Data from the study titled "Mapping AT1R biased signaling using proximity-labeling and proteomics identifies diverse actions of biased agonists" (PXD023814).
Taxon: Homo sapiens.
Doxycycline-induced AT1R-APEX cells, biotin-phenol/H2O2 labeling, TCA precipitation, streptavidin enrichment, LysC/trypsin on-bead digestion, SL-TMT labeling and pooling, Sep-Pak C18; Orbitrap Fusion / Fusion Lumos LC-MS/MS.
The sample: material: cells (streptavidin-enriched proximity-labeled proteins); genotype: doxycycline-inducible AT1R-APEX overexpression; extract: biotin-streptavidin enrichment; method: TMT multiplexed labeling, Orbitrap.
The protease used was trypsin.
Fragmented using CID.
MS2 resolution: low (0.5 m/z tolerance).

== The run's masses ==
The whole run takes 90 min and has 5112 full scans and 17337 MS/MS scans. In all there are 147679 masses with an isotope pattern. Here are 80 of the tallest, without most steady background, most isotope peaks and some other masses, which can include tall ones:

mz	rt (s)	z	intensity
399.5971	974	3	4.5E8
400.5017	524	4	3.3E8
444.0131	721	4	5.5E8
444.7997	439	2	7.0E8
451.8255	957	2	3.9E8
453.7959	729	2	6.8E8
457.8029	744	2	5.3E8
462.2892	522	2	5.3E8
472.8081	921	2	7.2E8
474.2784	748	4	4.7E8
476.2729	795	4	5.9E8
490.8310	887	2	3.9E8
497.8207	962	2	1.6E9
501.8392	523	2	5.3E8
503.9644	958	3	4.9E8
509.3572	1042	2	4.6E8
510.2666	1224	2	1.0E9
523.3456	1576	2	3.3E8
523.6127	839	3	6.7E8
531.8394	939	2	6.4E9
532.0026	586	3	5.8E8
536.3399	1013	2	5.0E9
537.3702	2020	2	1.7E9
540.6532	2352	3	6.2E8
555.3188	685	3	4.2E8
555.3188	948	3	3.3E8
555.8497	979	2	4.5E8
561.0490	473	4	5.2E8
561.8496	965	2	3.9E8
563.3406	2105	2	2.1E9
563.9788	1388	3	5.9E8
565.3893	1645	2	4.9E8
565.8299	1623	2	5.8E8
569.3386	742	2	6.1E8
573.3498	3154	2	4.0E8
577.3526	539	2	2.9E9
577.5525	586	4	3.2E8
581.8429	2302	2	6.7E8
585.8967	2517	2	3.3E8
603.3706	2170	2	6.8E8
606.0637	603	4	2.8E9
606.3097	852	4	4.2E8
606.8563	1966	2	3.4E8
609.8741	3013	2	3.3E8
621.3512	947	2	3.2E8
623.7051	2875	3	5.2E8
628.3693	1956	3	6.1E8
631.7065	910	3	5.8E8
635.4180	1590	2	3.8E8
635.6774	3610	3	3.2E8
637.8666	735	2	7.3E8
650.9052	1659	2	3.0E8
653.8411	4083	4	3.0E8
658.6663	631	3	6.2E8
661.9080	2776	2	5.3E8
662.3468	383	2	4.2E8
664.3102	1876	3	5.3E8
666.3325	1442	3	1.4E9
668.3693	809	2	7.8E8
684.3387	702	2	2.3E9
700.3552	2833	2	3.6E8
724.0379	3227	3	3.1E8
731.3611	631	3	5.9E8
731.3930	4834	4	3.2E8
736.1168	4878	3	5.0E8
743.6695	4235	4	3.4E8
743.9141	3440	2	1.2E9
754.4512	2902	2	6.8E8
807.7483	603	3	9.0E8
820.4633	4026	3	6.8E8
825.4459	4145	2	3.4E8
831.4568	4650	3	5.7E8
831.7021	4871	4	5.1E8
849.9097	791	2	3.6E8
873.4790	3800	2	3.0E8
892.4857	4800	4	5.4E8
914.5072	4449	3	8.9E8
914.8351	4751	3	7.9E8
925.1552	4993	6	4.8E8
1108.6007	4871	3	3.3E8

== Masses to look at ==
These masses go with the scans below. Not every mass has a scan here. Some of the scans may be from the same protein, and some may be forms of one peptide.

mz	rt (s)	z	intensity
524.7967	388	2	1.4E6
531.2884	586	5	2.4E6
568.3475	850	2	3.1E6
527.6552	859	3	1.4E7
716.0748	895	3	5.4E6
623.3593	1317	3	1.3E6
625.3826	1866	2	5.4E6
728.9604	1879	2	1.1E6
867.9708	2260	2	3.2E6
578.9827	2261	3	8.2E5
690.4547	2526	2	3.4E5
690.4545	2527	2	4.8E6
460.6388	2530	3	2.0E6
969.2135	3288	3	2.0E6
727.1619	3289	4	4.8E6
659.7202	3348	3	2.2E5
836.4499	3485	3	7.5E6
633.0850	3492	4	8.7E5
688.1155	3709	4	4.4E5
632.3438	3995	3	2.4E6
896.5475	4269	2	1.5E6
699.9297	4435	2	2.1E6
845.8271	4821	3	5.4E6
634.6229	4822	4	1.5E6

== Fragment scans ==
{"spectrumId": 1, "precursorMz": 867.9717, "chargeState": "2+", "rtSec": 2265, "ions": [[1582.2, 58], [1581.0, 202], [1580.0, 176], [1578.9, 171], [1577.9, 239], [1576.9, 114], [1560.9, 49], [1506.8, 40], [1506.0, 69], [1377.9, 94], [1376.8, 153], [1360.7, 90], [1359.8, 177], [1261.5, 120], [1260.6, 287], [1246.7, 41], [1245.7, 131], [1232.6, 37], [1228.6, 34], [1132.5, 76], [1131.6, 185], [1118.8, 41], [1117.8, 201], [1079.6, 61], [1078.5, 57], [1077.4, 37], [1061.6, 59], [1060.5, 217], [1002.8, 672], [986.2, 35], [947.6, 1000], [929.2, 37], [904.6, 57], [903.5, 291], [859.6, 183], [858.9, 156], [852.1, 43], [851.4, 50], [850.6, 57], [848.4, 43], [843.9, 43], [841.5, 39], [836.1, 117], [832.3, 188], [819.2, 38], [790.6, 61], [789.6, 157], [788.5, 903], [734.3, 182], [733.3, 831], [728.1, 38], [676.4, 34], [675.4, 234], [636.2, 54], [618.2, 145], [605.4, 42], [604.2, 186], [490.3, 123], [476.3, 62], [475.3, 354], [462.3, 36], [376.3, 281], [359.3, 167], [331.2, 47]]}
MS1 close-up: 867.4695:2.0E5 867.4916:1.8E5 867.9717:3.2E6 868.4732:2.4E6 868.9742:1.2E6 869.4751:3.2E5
Assigned peaks: y1 +K(tmt) = 376.3, y2 +V = 475.3, y3 +E = 604.2, y4 +A = 675.4, y5 +L = 788.5, y6 +D = 903.5, y7 +V = 1002.8, y8 +D = 1117.8, y9 +Q = 1245.7, y10 +M = 1376.8, b1 +(tmt)-E = 359.3, b2 +M = 490.3, b3 +Q = 618.2, b4 +D = 733.3, b5 +V = 832.3, b6 +D = 947.6, b7 +L = 1060.5, b8 +A = 1131.6, b9 +E = 1260.6, b10 +V = 1359.8, y9-NH3 = 1228.6, a1 = 331.2, a2 = 462.3, a9 = 1232.6, parent-H2O++ = 858.9, y2 isotope = 476.3, y3 isotope = 605.4, y4 isotope = 676.4, b4 isotope = 734.3, y5 isotope = 789.6, y6 isotope = 904.6, b7 isotope = 1061.6, y8 isotope = 1118.8, b8 isotope = 1132.5, y9 isotope = 1246.7, b9 isotope = 1261.5, b10 isotope = 1360.7, y10 isotope = 1377.9
Proposed peptides:
1) (tmt)-EMQDVDLAEVK(tmt), 0.99
From: Protein NDRG1 (NDRG1, Q92597)

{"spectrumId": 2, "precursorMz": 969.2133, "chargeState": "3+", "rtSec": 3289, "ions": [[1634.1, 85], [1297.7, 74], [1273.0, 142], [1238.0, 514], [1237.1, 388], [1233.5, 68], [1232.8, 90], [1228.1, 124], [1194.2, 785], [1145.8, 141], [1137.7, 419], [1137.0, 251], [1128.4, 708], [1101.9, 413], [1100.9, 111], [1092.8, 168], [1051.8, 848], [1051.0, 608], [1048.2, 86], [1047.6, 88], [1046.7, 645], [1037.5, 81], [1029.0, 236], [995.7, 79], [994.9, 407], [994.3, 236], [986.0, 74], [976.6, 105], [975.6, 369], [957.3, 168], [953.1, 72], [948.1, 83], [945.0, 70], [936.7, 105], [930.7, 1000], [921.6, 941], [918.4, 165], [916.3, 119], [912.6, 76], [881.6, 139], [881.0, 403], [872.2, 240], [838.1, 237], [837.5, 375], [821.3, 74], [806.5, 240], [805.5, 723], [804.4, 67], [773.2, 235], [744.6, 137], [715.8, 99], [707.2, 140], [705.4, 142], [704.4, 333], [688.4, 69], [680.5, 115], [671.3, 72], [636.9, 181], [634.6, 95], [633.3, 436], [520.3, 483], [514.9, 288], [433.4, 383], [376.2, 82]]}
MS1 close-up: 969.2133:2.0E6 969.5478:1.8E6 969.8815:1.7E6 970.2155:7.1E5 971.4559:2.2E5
Assigned peaks: y1 +K(tmt) = 376.2, y2 +G = 433.4, y3 +S = 520.3, y4 +I = 633.3, y5 +A = 704.4, y6 +T = 805.5, y7 +I = 918.4, y8 +G = 975.6, y9 +A = 1046.7, y10 +V = 1145.8, y11 +S = 1232.8, b2 +(tmt)-TK(tmt) = 688.4, b5++ +PQD = 514.9, b7++ +MI = 636.9, b8++ +S = 680.5, b9++ +A = 715.8, b10++ +G = 744.6, b11++ +G = 773.2, b12++ +E = 837.5, b13++ +S = 881.0, b14++ +V = 930.7, b16++ +AG = 994.9, b17++ +I = 1051.0, b18++ +T = 1101.9, b19++ +A = 1137.0, b21++ +IS = 1237.1, b14-H2O++ = 921.6, b18-H2O++ = 1092.8, b21-H2O++ = 1228.1, y5 isotope = 705.4, y6 isotope = 806.5, y8 isotope = 976.6, y9 isotope = 1047.6
Proposed peptides:
1) (tmt)-TK(tmt)PQDMISAGGESVAGITAISGK(tmt), 0.99
From: Calpastatin (CAST, P20810)

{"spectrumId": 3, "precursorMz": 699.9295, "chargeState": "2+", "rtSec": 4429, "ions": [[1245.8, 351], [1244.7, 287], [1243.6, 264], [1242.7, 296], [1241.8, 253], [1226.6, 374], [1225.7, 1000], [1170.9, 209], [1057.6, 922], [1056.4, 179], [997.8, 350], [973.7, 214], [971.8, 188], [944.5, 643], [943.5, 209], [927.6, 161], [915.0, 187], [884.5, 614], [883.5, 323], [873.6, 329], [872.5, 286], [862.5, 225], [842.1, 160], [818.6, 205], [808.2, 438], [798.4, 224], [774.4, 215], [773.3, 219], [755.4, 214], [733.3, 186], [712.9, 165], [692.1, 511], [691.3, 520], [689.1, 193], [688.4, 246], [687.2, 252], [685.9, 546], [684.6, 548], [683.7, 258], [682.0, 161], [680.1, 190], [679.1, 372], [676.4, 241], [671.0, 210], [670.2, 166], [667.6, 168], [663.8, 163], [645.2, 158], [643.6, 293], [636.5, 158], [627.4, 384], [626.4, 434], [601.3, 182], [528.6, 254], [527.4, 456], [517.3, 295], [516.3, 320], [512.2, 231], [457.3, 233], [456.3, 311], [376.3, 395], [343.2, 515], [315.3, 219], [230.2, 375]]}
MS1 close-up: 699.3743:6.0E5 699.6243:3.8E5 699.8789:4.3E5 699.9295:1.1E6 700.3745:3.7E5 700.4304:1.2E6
Assigned peaks: y4 = 516.3, y6 +QE = 773.3, y7 +V = 872.5, y8 +A = 943.5, b1 +(tmt)-L = 343.2, b2 +L = 456.3, b3 +A = 527.4, b4 +V = 626.4, b6 +QE = 883.5, y6-H2O = 755.4, a1 = 315.3, parent-H2O++ = 691.3
Proposed peptides:
1) (tmt)-LLAVQELLDR, 0.99
From: Endonuclease/exonuclease/phosphatase family domain-containing protein 1 (EEPD1, Q7L9B9)

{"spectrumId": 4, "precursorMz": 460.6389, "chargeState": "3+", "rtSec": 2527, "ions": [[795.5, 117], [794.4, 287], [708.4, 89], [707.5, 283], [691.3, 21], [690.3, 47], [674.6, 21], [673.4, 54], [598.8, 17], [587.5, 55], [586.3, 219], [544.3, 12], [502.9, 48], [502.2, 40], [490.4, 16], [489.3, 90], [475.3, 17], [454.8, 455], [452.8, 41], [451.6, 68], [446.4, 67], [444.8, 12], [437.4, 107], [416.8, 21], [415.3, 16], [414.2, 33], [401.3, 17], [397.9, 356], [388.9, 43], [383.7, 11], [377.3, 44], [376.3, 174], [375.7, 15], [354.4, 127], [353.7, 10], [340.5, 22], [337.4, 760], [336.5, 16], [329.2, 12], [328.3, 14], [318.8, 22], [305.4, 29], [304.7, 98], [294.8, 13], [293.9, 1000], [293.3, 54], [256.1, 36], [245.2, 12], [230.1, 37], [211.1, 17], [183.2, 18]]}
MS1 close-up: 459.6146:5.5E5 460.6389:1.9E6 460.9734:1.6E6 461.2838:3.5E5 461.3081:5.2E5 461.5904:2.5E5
Assigned peaks: y1 +K(tmt) = 376.3, y2 +L = 489.3, y3 +P = 586.3, y3++ = 293.9, y4 +S = 673.4, y4++ = 337.4, b2 +(tmt)-AL = 414.2, b4++ +PP = 304.7, b5 +V = 707.5, b5++ = 354.4, b6 +S = 794.4, b6++ = 397.9, b7++ +P = 446.4, b8++ +L = 502.9, b6-H2O++ = 388.9, b7-H2O++ = 437.4, parent-H2O+++ = 454.8, y1 isotope = 377.3, y2 isotope = 490.4, y3 isotope = 587.5, y4 isotope = 674.6, b5 isotope = 708.4, b6 isotope = 795.5
Proposed peptides:
1) (tmt)-ALPPVSPLK(tmt), 0.99
From: Eukaryotic translation initiation factor 4 gamma 1 (EIF4G1, Q04637)

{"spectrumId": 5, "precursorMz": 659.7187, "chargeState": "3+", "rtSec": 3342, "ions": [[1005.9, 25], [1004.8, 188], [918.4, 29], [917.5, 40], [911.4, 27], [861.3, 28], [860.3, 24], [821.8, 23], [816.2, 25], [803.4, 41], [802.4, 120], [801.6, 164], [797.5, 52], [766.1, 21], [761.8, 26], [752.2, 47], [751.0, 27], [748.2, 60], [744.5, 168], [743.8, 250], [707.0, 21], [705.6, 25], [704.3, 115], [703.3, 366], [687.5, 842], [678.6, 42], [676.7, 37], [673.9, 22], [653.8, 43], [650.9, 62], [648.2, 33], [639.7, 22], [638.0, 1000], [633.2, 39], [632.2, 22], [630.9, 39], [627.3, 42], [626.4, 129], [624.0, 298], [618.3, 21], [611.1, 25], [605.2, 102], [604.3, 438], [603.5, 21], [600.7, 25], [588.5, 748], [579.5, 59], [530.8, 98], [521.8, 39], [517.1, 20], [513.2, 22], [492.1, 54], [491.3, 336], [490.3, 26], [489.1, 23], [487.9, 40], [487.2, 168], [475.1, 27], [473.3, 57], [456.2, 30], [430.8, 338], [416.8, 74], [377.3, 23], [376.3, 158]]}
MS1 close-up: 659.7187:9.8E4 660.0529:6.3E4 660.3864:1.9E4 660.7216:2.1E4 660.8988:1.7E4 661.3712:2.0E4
Assigned peaks: y1 +K(tmt) = 376.3, y2 +D = 491.3, y3 +L = 604.3, y4 +V = 703.3, y6 +DV = 917.5, y7 +S = 1004.8, b2 +(tmt)-PE = 456.2, b3 +G = 513.2, b4 +L = 626.4, b6++ +PH = 430.8, b7++ +I = 487.2, b8++ +S = 530.8, b9++ +D = 588.5, b10++ +V = 638.0, b11++ +V = 687.5, b12++ +L = 743.8, b13++ +D = 801.6, y2-H2O = 473.3, y1 isotope = 377.3, y2 isotope = 492.1, y3 isotope = 605.2, b4 isotope = 627.3, y4 isotope = 704.3, y6 isotope = 918.4, y7 isotope = 1005.9
Proposed peptides:
1) (tmt)-PEGLPHISDVVLDK(tmt), 0.99
From: Eukaryotic translation initiation factor 4 gamma 1 (EIF4G1, Q04637)

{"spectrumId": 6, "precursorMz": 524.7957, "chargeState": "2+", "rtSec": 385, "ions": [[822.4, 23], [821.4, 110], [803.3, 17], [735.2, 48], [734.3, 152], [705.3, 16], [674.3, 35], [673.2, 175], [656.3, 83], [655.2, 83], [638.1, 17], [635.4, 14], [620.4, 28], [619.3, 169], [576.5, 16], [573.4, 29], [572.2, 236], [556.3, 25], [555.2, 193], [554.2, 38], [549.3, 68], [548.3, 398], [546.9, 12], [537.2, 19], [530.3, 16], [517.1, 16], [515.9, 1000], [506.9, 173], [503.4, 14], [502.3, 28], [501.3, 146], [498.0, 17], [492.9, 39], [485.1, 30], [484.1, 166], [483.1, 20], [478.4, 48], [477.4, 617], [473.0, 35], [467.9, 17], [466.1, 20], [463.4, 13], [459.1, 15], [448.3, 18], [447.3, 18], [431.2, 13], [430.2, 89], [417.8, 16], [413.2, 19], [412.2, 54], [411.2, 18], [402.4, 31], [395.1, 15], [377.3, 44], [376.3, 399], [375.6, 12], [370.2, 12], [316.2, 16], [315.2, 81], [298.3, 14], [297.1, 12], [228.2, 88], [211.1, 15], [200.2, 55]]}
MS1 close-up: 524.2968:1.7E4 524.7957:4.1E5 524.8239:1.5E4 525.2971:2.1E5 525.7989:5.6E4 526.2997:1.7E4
Assigned peaks: y1 +K(tmt) = 376.3, y2 +T = 477.4, y3 +A = 548.3, y4 +A = 619.3, y5 +D = 734.3, y6 +S = 821.4, b2 +NL = 228.2, b3 +S = 315.2, b4 +D = 430.2, b5 +A = 501.3, b6 +A = 572.2, b7 +T = 673.2, b4-H2O = 412.2, b5-NH3 = 484.1, b6-H2O = 554.2, b6-NH3 = 555.2, b7-H2O = 655.2, a2 = 200.2, parent-H2O++ = 515.9, y1 isotope = 377.3, b4 isotope = 431.2, y2 isotope = 478.4, b5-NH3 isotope = 485.1, b5 isotope = 502.3, y3 isotope = 549.3, b6-NH3 isotope = 556.3, y4 isotope = 620.4, b7 isotope = 674.3, y5 isotope = 735.2, y6 isotope = 822.4
Proposed peptides:
1) NLSDAATK(tmt), 0.99
From: Catenin beta-1 (CTNNB1, P35222)

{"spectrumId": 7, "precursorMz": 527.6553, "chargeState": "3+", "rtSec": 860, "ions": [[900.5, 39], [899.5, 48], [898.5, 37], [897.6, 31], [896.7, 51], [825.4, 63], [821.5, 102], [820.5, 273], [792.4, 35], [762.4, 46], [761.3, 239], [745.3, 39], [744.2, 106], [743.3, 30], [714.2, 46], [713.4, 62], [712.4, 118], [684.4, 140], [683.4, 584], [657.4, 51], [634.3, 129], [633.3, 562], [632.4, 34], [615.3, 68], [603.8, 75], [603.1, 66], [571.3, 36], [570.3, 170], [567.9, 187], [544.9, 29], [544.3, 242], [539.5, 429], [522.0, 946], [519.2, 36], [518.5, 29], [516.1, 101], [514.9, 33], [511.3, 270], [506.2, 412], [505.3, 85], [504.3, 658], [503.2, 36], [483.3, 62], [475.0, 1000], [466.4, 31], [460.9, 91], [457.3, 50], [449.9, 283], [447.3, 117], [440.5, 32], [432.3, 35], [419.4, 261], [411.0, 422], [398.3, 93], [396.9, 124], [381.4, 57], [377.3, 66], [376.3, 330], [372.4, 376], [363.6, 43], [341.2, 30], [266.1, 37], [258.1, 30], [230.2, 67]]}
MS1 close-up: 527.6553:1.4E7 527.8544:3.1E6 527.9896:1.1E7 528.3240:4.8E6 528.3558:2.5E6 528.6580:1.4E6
Assigned peaks: y1 +K(tmt) = 376.3, y2 +A = 447.3, y3 +G = 504.3, y4 +E = 633.3, y5 +Q = 761.3, y5++ = 381.4, y6 +H = 898.5, y6++ = 449.9, y7++ +L = 506.2, b2 +(tmt)-NL = 457.3, b3 +L = 570.3, b4 +L = 683.4, b5 +H = 820.5, b5++ = 411.0, b6++ +Q = 475.0, b7++ +E = 539.5, b8++ +G = 567.9, y1 isotope = 377.3, y3 isotope = 505.3, b3 isotope = 571.3, y4 isotope = 634.3, b4 isotope = 684.4, y5 isotope = 762.4, b5 isotope = 821.5
Proposed peptides:
1) (tmt)-NLLLHQEGAK(tmt), 0.99
From: Catenin beta-1 (CTNNB1, P35222)

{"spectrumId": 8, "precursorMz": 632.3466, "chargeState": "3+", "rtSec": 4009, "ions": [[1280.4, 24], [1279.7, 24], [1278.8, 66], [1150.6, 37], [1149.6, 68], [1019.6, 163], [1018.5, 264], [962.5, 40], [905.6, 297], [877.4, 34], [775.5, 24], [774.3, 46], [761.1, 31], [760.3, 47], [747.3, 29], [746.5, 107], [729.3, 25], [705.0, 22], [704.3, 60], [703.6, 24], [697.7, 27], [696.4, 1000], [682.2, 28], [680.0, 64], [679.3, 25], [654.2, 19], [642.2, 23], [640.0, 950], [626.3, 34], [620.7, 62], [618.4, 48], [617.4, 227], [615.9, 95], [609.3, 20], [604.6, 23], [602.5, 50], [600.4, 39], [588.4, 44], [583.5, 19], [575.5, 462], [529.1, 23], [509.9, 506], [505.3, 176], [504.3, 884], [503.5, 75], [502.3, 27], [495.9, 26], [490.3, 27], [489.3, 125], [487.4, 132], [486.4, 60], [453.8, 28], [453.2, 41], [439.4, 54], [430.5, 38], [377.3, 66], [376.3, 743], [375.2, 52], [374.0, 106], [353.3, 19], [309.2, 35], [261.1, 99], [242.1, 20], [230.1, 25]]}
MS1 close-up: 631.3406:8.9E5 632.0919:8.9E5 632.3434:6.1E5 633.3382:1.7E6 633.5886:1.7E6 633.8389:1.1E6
Assigned peaks: y1 +K(tmt) = 376.3, y2 +Q = 504.3, y3 +L = 617.4, y3++ = 309.2, y4 +E = 746.5, y4++ = 374.0, y5 +M = 877.4, y5++ = 439.4, y6++ +L = 495.9, y9++ +TWM = 705.0, b3 +(tmt)-QET = 588.4, b4 +W = 774.3, b5 +M = 905.6, b6 +L = 1018.5, b6++ = 509.9, b7 +M = 1149.6, b7++ = 575.5, b8 +E = 1278.8, b8++ = 640.0, b9++ +L = 696.4, y2-H2O = 486.4, y3-NH3 = 600.4, b2 or y2-NH3 = 487.4, y1 isotope = 377.3, y2 isotope = 505.3, y3 isotope = 618.4, y4 isotope = 747.3, b4 isotope = 775.5, b6 isotope = 1019.6, b7 isotope = 1150.6, b8 isotope = 1279.7
Proposed peptides:
1) (tmt)-QETWMLMELQK(tmt), 0.99
From: Desmoplakin (DSP, P15924)

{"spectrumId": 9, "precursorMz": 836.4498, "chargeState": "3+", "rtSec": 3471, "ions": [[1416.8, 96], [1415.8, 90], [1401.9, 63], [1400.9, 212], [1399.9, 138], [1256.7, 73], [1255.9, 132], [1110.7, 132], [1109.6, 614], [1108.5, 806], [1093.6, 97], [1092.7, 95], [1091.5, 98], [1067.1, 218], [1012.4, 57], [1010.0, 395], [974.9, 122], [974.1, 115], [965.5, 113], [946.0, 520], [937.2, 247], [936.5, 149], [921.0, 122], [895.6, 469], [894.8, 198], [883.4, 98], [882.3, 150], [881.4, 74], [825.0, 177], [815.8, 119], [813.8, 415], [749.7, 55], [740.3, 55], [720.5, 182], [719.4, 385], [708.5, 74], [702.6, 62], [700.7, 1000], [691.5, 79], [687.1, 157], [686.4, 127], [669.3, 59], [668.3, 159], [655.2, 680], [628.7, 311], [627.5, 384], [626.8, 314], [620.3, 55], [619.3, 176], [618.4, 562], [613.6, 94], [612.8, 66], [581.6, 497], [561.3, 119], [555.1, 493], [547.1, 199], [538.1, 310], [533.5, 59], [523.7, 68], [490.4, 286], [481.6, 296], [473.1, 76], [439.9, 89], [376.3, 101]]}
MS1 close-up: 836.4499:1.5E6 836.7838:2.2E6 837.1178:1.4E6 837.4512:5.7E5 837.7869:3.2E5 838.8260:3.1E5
Assigned peaks: y1 +K(tmt) = 376.3, y3 +AN = 561.3, y4 +G = 618.4, y5 +T = 719.4, y6 +Y = 882.3, y8 +PE = 1108.5, y10 +C(cam)F = 1415.8, y10++ = 708.5, y12++ +TI = 815.8, y14++ +PL = 921.0, b4 = 668.3, b6++ +PL = 439.9, b8++ +TI = 547.1, b9++ +C(cam) = 626.8, b10 +F = 1399.9, b10++ = 700.7, b12++ +PE = 813.8, b13++ +Y = 894.8, b14++ +T = 946.0, b15++ +G = 974.1, b16++ +A = 1010.0, y8-NH3 = 1091.5, b10-H2O++ = 691.5, b14-H2O++ = 936.5, b7++ or y2 = 490.4, y4 isotope = 619.3, b4 isotope = 669.3, y5 isotope = 720.5, y6 isotope = 883.4, y8 isotope = 1109.6, y10 isotope = 1416.8
Proposed peptides:
1) (tmt)-ITHSPLTIC(cam)FPEYTGANK(tmt), 0.99
From: Guanine nucleotide-binding protein G(i) subunit alpha-2 (GNAI2, P04899)

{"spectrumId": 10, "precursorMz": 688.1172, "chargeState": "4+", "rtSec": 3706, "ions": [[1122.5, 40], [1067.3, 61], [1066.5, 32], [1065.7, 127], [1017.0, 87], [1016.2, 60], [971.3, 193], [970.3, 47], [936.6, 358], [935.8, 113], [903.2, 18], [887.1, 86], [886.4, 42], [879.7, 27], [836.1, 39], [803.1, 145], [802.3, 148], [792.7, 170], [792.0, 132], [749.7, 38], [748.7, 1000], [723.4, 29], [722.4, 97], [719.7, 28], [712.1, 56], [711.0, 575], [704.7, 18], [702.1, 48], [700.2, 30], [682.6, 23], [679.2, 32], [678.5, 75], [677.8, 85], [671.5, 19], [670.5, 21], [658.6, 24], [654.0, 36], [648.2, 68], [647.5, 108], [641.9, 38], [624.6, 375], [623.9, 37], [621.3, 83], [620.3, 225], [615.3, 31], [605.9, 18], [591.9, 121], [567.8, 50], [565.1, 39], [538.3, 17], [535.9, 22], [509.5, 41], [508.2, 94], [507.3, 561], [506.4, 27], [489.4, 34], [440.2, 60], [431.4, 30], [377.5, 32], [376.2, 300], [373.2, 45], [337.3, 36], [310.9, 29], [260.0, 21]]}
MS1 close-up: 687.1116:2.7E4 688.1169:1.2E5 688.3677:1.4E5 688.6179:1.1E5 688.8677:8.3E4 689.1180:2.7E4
Assigned peaks: y1 +K(tmt) = 376.2, y2 +M = 507.3, y3 +L = 620.3, y5 +C(cam)V = 879.7, y9++ = 654.0, b12++ = 802.3, b14++ +PA = 886.4, b15++ +V = 935.8, b16++ +C(cam) = 1016.2, y2-H2O = 489.4, b11++ or b5-H2O = 722.4, b17++ or b8 = 1065.7, y2 isotope = 508.2, y3 isotope = 621.3
Proposed peptides:
1) (tmt)-NPMPAPVEHQIC(cam)PAVC(cam)VLMK(tmt), 0.99
From: Adenomatous polyposis coli protein (APC, P25054)

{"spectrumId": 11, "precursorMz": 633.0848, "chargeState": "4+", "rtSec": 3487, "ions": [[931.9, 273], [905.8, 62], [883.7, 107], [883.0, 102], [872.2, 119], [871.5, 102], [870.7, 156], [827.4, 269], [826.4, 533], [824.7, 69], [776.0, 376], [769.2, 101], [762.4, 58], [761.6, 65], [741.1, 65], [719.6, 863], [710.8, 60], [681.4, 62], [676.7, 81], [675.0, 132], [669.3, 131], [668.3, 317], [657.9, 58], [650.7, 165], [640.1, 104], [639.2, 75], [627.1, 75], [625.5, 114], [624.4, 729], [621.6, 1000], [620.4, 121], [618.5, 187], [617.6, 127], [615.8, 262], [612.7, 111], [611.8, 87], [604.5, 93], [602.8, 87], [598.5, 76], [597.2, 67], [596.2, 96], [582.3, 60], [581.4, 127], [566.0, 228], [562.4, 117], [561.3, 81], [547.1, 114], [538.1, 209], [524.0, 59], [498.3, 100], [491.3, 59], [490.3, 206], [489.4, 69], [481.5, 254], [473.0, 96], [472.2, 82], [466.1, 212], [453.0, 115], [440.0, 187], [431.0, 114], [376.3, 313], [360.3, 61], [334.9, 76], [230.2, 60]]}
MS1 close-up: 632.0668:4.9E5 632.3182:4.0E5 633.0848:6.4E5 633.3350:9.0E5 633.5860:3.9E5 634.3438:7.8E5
Compared with scan 9, the neutral mass is about 21.98 Da heavier. The peaks in common include that scan's b4, b6++, b8++, b9++, y1, y3 and y4. Moved by the same mass, divided by the ion's charge: scan 9's b12++ to 824.7, y12++ to 826.4.
Assigned peaks: y1 +K(tmt) = 376.3, y2 +N = 490.3, y3 +A = 561.3, y4 +G = 618.5, y5++ +T = 360.3, y8++ +PE(na)Y = 566.0, y11++ +IC(cam)F = 776.0, y12++ +T = 826.4, y13++ +L = 883.0, b3 +(tmt)-ITH = 581.4, b4 +S = 668.3, b4++ = 334.9, b6++ +PL = 440.0, b8++ +TI = 547.1, b9++ +C(cam) = 627.1, b12++ +FPE(na) = 824.7, y10++ or y5 = 719.6, y2 isotope = 491.3, b3 isotope = 582.3, b4 isotope = 669.3
Proposed peptides:
1) (tmt)-ITHSPLTIC(cam)FPEYTGANK(tmt) with a sodium ion in place of a proton (+21.982 Da); the site is not settled, 0.90
From: Guanine nucleotide-binding protein G(i) subunit alpha-2 (GNAI2, P04899)

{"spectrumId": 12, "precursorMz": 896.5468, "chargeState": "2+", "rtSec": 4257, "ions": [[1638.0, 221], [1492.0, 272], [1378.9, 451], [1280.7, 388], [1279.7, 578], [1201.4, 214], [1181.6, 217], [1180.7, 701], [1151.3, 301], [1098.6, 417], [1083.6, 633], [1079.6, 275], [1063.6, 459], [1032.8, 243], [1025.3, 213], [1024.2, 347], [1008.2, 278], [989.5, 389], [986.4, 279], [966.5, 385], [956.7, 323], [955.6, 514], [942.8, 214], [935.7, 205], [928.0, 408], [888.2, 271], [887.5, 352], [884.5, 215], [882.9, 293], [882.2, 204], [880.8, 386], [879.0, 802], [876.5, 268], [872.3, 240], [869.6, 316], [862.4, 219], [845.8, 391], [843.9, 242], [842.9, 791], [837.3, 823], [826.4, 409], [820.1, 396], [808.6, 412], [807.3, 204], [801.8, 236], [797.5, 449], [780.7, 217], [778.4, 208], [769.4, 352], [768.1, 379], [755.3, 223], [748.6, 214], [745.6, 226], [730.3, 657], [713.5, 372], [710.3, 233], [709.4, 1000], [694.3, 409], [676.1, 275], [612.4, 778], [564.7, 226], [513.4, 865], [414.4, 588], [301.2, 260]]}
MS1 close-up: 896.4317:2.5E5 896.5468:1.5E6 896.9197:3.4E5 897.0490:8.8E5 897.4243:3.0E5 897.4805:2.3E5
Assigned peaks: y6 = 709.4, y7 +Q = 837.3, y8 +E = 966.5, y9 +L = 1079.6, y11 +VT = 1279.7, y12 +V = 1378.9, y13 +L = 1492.0, b1 +(tmt)-A = 301.2, b2 +L = 414.4, b3 +V = 513.4, b5 +VT = 713.5, b6 +L = 826.4, b7 +E = 955.6, b8 +Q = 1083.6, b6-H2O = 808.6, y5 or b4 = 612.4, y10 or b9 = 1180.7, parent-H2O++ = 887.5, y6 isotope = 710.3, b7 isotope = 956.7, y11 isotope = 1280.7
Proposed peptides:
1) (tmt)-ALVVTLEQPPNLLR, 0.99
From: Eukaryotic translation initiation factor 4 gamma 1 (EIF4G1, Q04637)

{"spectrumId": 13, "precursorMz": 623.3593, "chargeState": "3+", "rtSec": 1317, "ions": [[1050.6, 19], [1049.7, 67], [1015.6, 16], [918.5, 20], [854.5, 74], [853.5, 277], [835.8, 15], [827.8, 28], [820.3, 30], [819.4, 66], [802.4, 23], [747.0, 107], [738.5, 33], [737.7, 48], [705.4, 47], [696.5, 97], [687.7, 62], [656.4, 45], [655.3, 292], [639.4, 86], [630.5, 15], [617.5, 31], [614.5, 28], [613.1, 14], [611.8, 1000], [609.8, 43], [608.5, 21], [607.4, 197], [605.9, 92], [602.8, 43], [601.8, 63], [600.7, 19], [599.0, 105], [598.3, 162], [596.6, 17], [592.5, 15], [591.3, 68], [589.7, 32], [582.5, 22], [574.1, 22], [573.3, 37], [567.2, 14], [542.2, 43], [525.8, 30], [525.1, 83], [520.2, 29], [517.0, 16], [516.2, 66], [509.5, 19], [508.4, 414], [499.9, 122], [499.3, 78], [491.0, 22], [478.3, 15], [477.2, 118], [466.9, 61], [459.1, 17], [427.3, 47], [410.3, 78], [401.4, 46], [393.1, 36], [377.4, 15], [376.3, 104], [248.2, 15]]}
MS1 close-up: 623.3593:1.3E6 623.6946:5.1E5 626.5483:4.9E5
Assigned peaks: y1 +K(tmt) = 376.3, y2 +T = 477.2, y3 +N = 591.3, y4 +N = 705.4, y5 +N = 819.4, y5++ = 410.3, y6 +V = 918.5, y7++ +P = 508.4, y9++ +PT = 607.4, b3 +(tmt)-PSQ = 542.2, b4 +I = 655.3, b6 +PT = 853.5, b6++ = 427.3, b8 +PV = 1049.7, b9++ +N = 582.5, b10++ +N = 639.4, b11++ +N = 696.5, b12++ +T = 747.0, y5-NH3 = 802.4, y9-H2O++ = 598.3, b8++ or b3-NH3 = 525.1, y1 isotope = 377.4, y2 isotope = 478.3, y3 isotope = 592.5, b4 isotope = 656.4, y5 isotope = 820.3, b6 isotope = 854.5, b8 isotope = 1050.6
Proposed peptides:
1) (tmt)-PSQIPTPVNNNTK(tmt), 0.99
From: Adenomatous polyposis coli protein (APC, P25054)

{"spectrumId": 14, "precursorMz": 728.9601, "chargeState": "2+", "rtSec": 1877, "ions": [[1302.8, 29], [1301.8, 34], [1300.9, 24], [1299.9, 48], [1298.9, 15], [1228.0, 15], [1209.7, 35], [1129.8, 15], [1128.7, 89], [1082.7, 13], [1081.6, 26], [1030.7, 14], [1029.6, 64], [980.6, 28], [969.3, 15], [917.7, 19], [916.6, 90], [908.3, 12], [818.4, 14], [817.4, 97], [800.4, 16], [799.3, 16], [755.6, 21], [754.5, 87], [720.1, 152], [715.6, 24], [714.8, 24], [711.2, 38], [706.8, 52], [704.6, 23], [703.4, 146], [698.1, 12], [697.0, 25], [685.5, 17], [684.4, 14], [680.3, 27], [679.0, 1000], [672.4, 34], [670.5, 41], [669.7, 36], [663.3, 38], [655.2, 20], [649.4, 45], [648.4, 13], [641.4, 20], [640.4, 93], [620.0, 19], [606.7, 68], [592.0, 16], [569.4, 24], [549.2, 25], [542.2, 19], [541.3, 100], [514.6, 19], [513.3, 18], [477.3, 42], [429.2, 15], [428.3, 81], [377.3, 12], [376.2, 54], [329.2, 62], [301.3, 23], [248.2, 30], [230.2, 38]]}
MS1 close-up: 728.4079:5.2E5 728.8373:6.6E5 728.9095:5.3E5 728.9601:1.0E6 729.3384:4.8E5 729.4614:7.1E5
Assigned peaks: y1 +K(tmt) = 376.2, y2 +T = 477.3, y4 +PE = 703.4, y5 +N = 817.4, y6 +V = 916.6, y7 +I = 1029.6, y8 +V = 1128.7, b1 +(tmt)-V = 329.2, b2 +V = 428.3, b3 +I = 541.3, b4 +V = 640.4, b5 +N = 754.5, b7 +PE = 980.6, b8 +T = 1081.6, a1 = 301.3, parent-H2O++ = 720.1, y1 isotope = 377.3, b2 isotope = 429.2, b3 isotope = 542.2, b4 isotope = 641.4, b5 isotope = 755.6, y5 isotope = 818.4, y6 isotope = 917.7, y7 isotope = 1030.7, b8 isotope = 1082.7, y8 isotope = 1129.8
Proposed peptides:
1) (tmt)-VVIVNPETK(tmt), 0.99
From: Disco-interacting protein 2 homolog B (DIP2B, Q9P265)

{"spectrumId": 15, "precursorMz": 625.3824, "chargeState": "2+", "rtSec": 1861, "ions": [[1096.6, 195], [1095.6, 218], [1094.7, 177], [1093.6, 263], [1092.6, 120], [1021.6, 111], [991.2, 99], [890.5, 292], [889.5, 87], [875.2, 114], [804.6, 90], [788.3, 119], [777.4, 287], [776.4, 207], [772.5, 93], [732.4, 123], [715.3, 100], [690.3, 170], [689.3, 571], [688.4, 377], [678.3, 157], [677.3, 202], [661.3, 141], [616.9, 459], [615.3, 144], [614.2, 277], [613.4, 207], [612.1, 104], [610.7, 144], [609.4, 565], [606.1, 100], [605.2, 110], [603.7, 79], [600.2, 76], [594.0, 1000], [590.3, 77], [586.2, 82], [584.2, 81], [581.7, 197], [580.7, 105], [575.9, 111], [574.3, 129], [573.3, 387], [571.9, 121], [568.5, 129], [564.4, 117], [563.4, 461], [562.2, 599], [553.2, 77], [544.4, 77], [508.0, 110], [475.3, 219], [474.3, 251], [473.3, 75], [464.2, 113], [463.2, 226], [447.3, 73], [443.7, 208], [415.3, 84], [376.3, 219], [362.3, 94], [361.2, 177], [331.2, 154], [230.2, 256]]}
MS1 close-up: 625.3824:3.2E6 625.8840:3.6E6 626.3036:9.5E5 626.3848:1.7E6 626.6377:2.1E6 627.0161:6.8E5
Assigned peaks: y1 +K(tmt) = 376.3, y2 +S = 463.2, y3 +V = 562.2, y4 +D = 677.3, y5 +V = 776.4, y6 +I = 889.5, b1 +(tmt)-M = 361.2, b2 +I = 474.3, b3 +V = 573.3, b4 +D = 688.4, y3-H2O = 544.4, b3 isotope = 574.3
Proposed peptides:
1) (tmt)-MIVDVSK(tmt), 0.99
From: Disco-interacting protein 2 homolog B (DIP2B, Q9P265)

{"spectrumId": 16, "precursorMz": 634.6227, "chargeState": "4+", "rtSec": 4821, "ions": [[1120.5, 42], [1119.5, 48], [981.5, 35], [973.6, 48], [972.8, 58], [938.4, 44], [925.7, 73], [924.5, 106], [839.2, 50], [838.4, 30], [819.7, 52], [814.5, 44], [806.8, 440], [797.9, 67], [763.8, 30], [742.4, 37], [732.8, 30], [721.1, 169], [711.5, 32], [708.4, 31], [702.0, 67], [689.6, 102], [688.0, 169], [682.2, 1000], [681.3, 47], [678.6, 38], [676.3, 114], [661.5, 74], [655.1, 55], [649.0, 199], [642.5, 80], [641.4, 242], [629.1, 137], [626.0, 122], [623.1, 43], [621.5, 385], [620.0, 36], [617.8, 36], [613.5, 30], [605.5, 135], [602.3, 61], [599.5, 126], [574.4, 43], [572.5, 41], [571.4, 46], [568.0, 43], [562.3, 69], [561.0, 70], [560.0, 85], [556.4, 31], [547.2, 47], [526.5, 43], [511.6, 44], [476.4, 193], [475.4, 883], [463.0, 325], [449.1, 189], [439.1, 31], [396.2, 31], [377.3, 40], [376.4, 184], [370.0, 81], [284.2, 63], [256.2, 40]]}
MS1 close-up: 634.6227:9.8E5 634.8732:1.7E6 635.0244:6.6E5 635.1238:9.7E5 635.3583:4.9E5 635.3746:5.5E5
Assigned peaks: y1 +K(tmt) = 376.4, y2 +V = 475.4, y3 +V = 574.4, y4 +S = 661.5, y13++ = 806.8, b4 = 641.4, b5++ +P = 370.0, b6 +W = 924.5, b6++ = 463.0, b10++ = 689.6, y3-H2O = 556.4, y1 isotope = 377.3, y2 isotope = 476.4, b4 isotope = 642.5
Proposed peptides:
1) (tmt)-LLGQPWPLNEAQVQASVVK(tmt), 0.90
From: Treacle protein (TCOF1, Q13428)

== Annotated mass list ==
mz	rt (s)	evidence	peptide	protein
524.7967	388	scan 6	NLSDAATK(tmt)	CTNNB1
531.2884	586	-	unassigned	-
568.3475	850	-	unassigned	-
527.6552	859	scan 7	(tmt)-NLLLHQEGAK(tmt)	CTNNB1
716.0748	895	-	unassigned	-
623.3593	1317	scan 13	(tmt)-PSQIPTPVNNNTK(tmt)	APC
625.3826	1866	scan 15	(tmt)-MIVDVSK(tmt)	DIP2B
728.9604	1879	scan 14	(tmt)-VVIVNPETK(tmt)	DIP2B
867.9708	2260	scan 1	(tmt)-EMQDVDLAEVK(tmt)	NDRG1
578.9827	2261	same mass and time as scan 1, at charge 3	(tmt)-EMQDVDLAEVK(tmt)	NDRG1
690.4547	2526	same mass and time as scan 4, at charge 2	(tmt)-ALPPVSPLK(tmt)	EIF4G1
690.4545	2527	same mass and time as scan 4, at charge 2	(tmt)-ALPPVSPLK(tmt)	EIF4G1
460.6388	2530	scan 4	(tmt)-ALPPVSPLK(tmt)	EIF4G1
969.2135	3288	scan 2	(tmt)-TK(tmt)PQDMISAGGESVAGITAISGK(tmt)	CAST
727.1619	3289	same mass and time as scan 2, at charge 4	(tmt)-TK(tmt)PQDMISAGGESVAGITAISGK(tmt)	CAST
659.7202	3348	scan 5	(tmt)-PEGLPHISDVVLDK(tmt)	EIF4G1
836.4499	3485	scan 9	(tmt)-ITHSPLTIC(cam)FPEYTGANK(tmt)	GNAI2
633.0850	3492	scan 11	(tmt)-ITHSPLTIC(cam)FPEYTGANK(tmt) with a sodium ion in place of a proton (+21.982 Da) (unlocalised)	GNAI2
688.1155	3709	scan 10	(tmt)-NPMPAPVEHQIC(cam)PAVC(cam)VLMK(tmt)	APC
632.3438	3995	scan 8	(tmt)-QETWMLMELQK(tmt)	DSP
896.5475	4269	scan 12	(tmt)-ALVVTLEQPPNLLR	EIF4G1
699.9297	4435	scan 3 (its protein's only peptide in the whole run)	(tmt)-LLAVQELLDR	EEPD1 (rests on one peptide)
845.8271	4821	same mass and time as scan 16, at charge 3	(tmt)-LLGQPWPLNEAQVQASVVK(tmt)	TCOF1
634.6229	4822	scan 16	(tmt)-LLGQPWPLNEAQVQASVVK(tmt)	TCOF1

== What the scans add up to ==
- Scans 4, 5 and 12: 3 peptides of Eukaryotic translation initiation factor 4 gamma 1 (EIF4G1, Q04637). These scans cover residues 630-643, 1226-1234 and 1530-1543 of its 1599 residues.
- Scans 6 and 7: 2 peptides of Catenin beta-1 (CTNNB1, P35222). These scans cover residues 261-270 and 387-394 of its 781 residues.
- Scans 10 and 13: 2 peptides of Adenomatous polyposis coli protein (APC, P25054). These scans cover residues 436-455 and 2802-2814 of its 2843 residues.
- Scans 14 and 15: 2 peptides of Disco-interacting protein 2 homolog B (DIP2B, Q9P265). These scans cover residues 1093-1099 and 1374-1382 of its 1576 residues.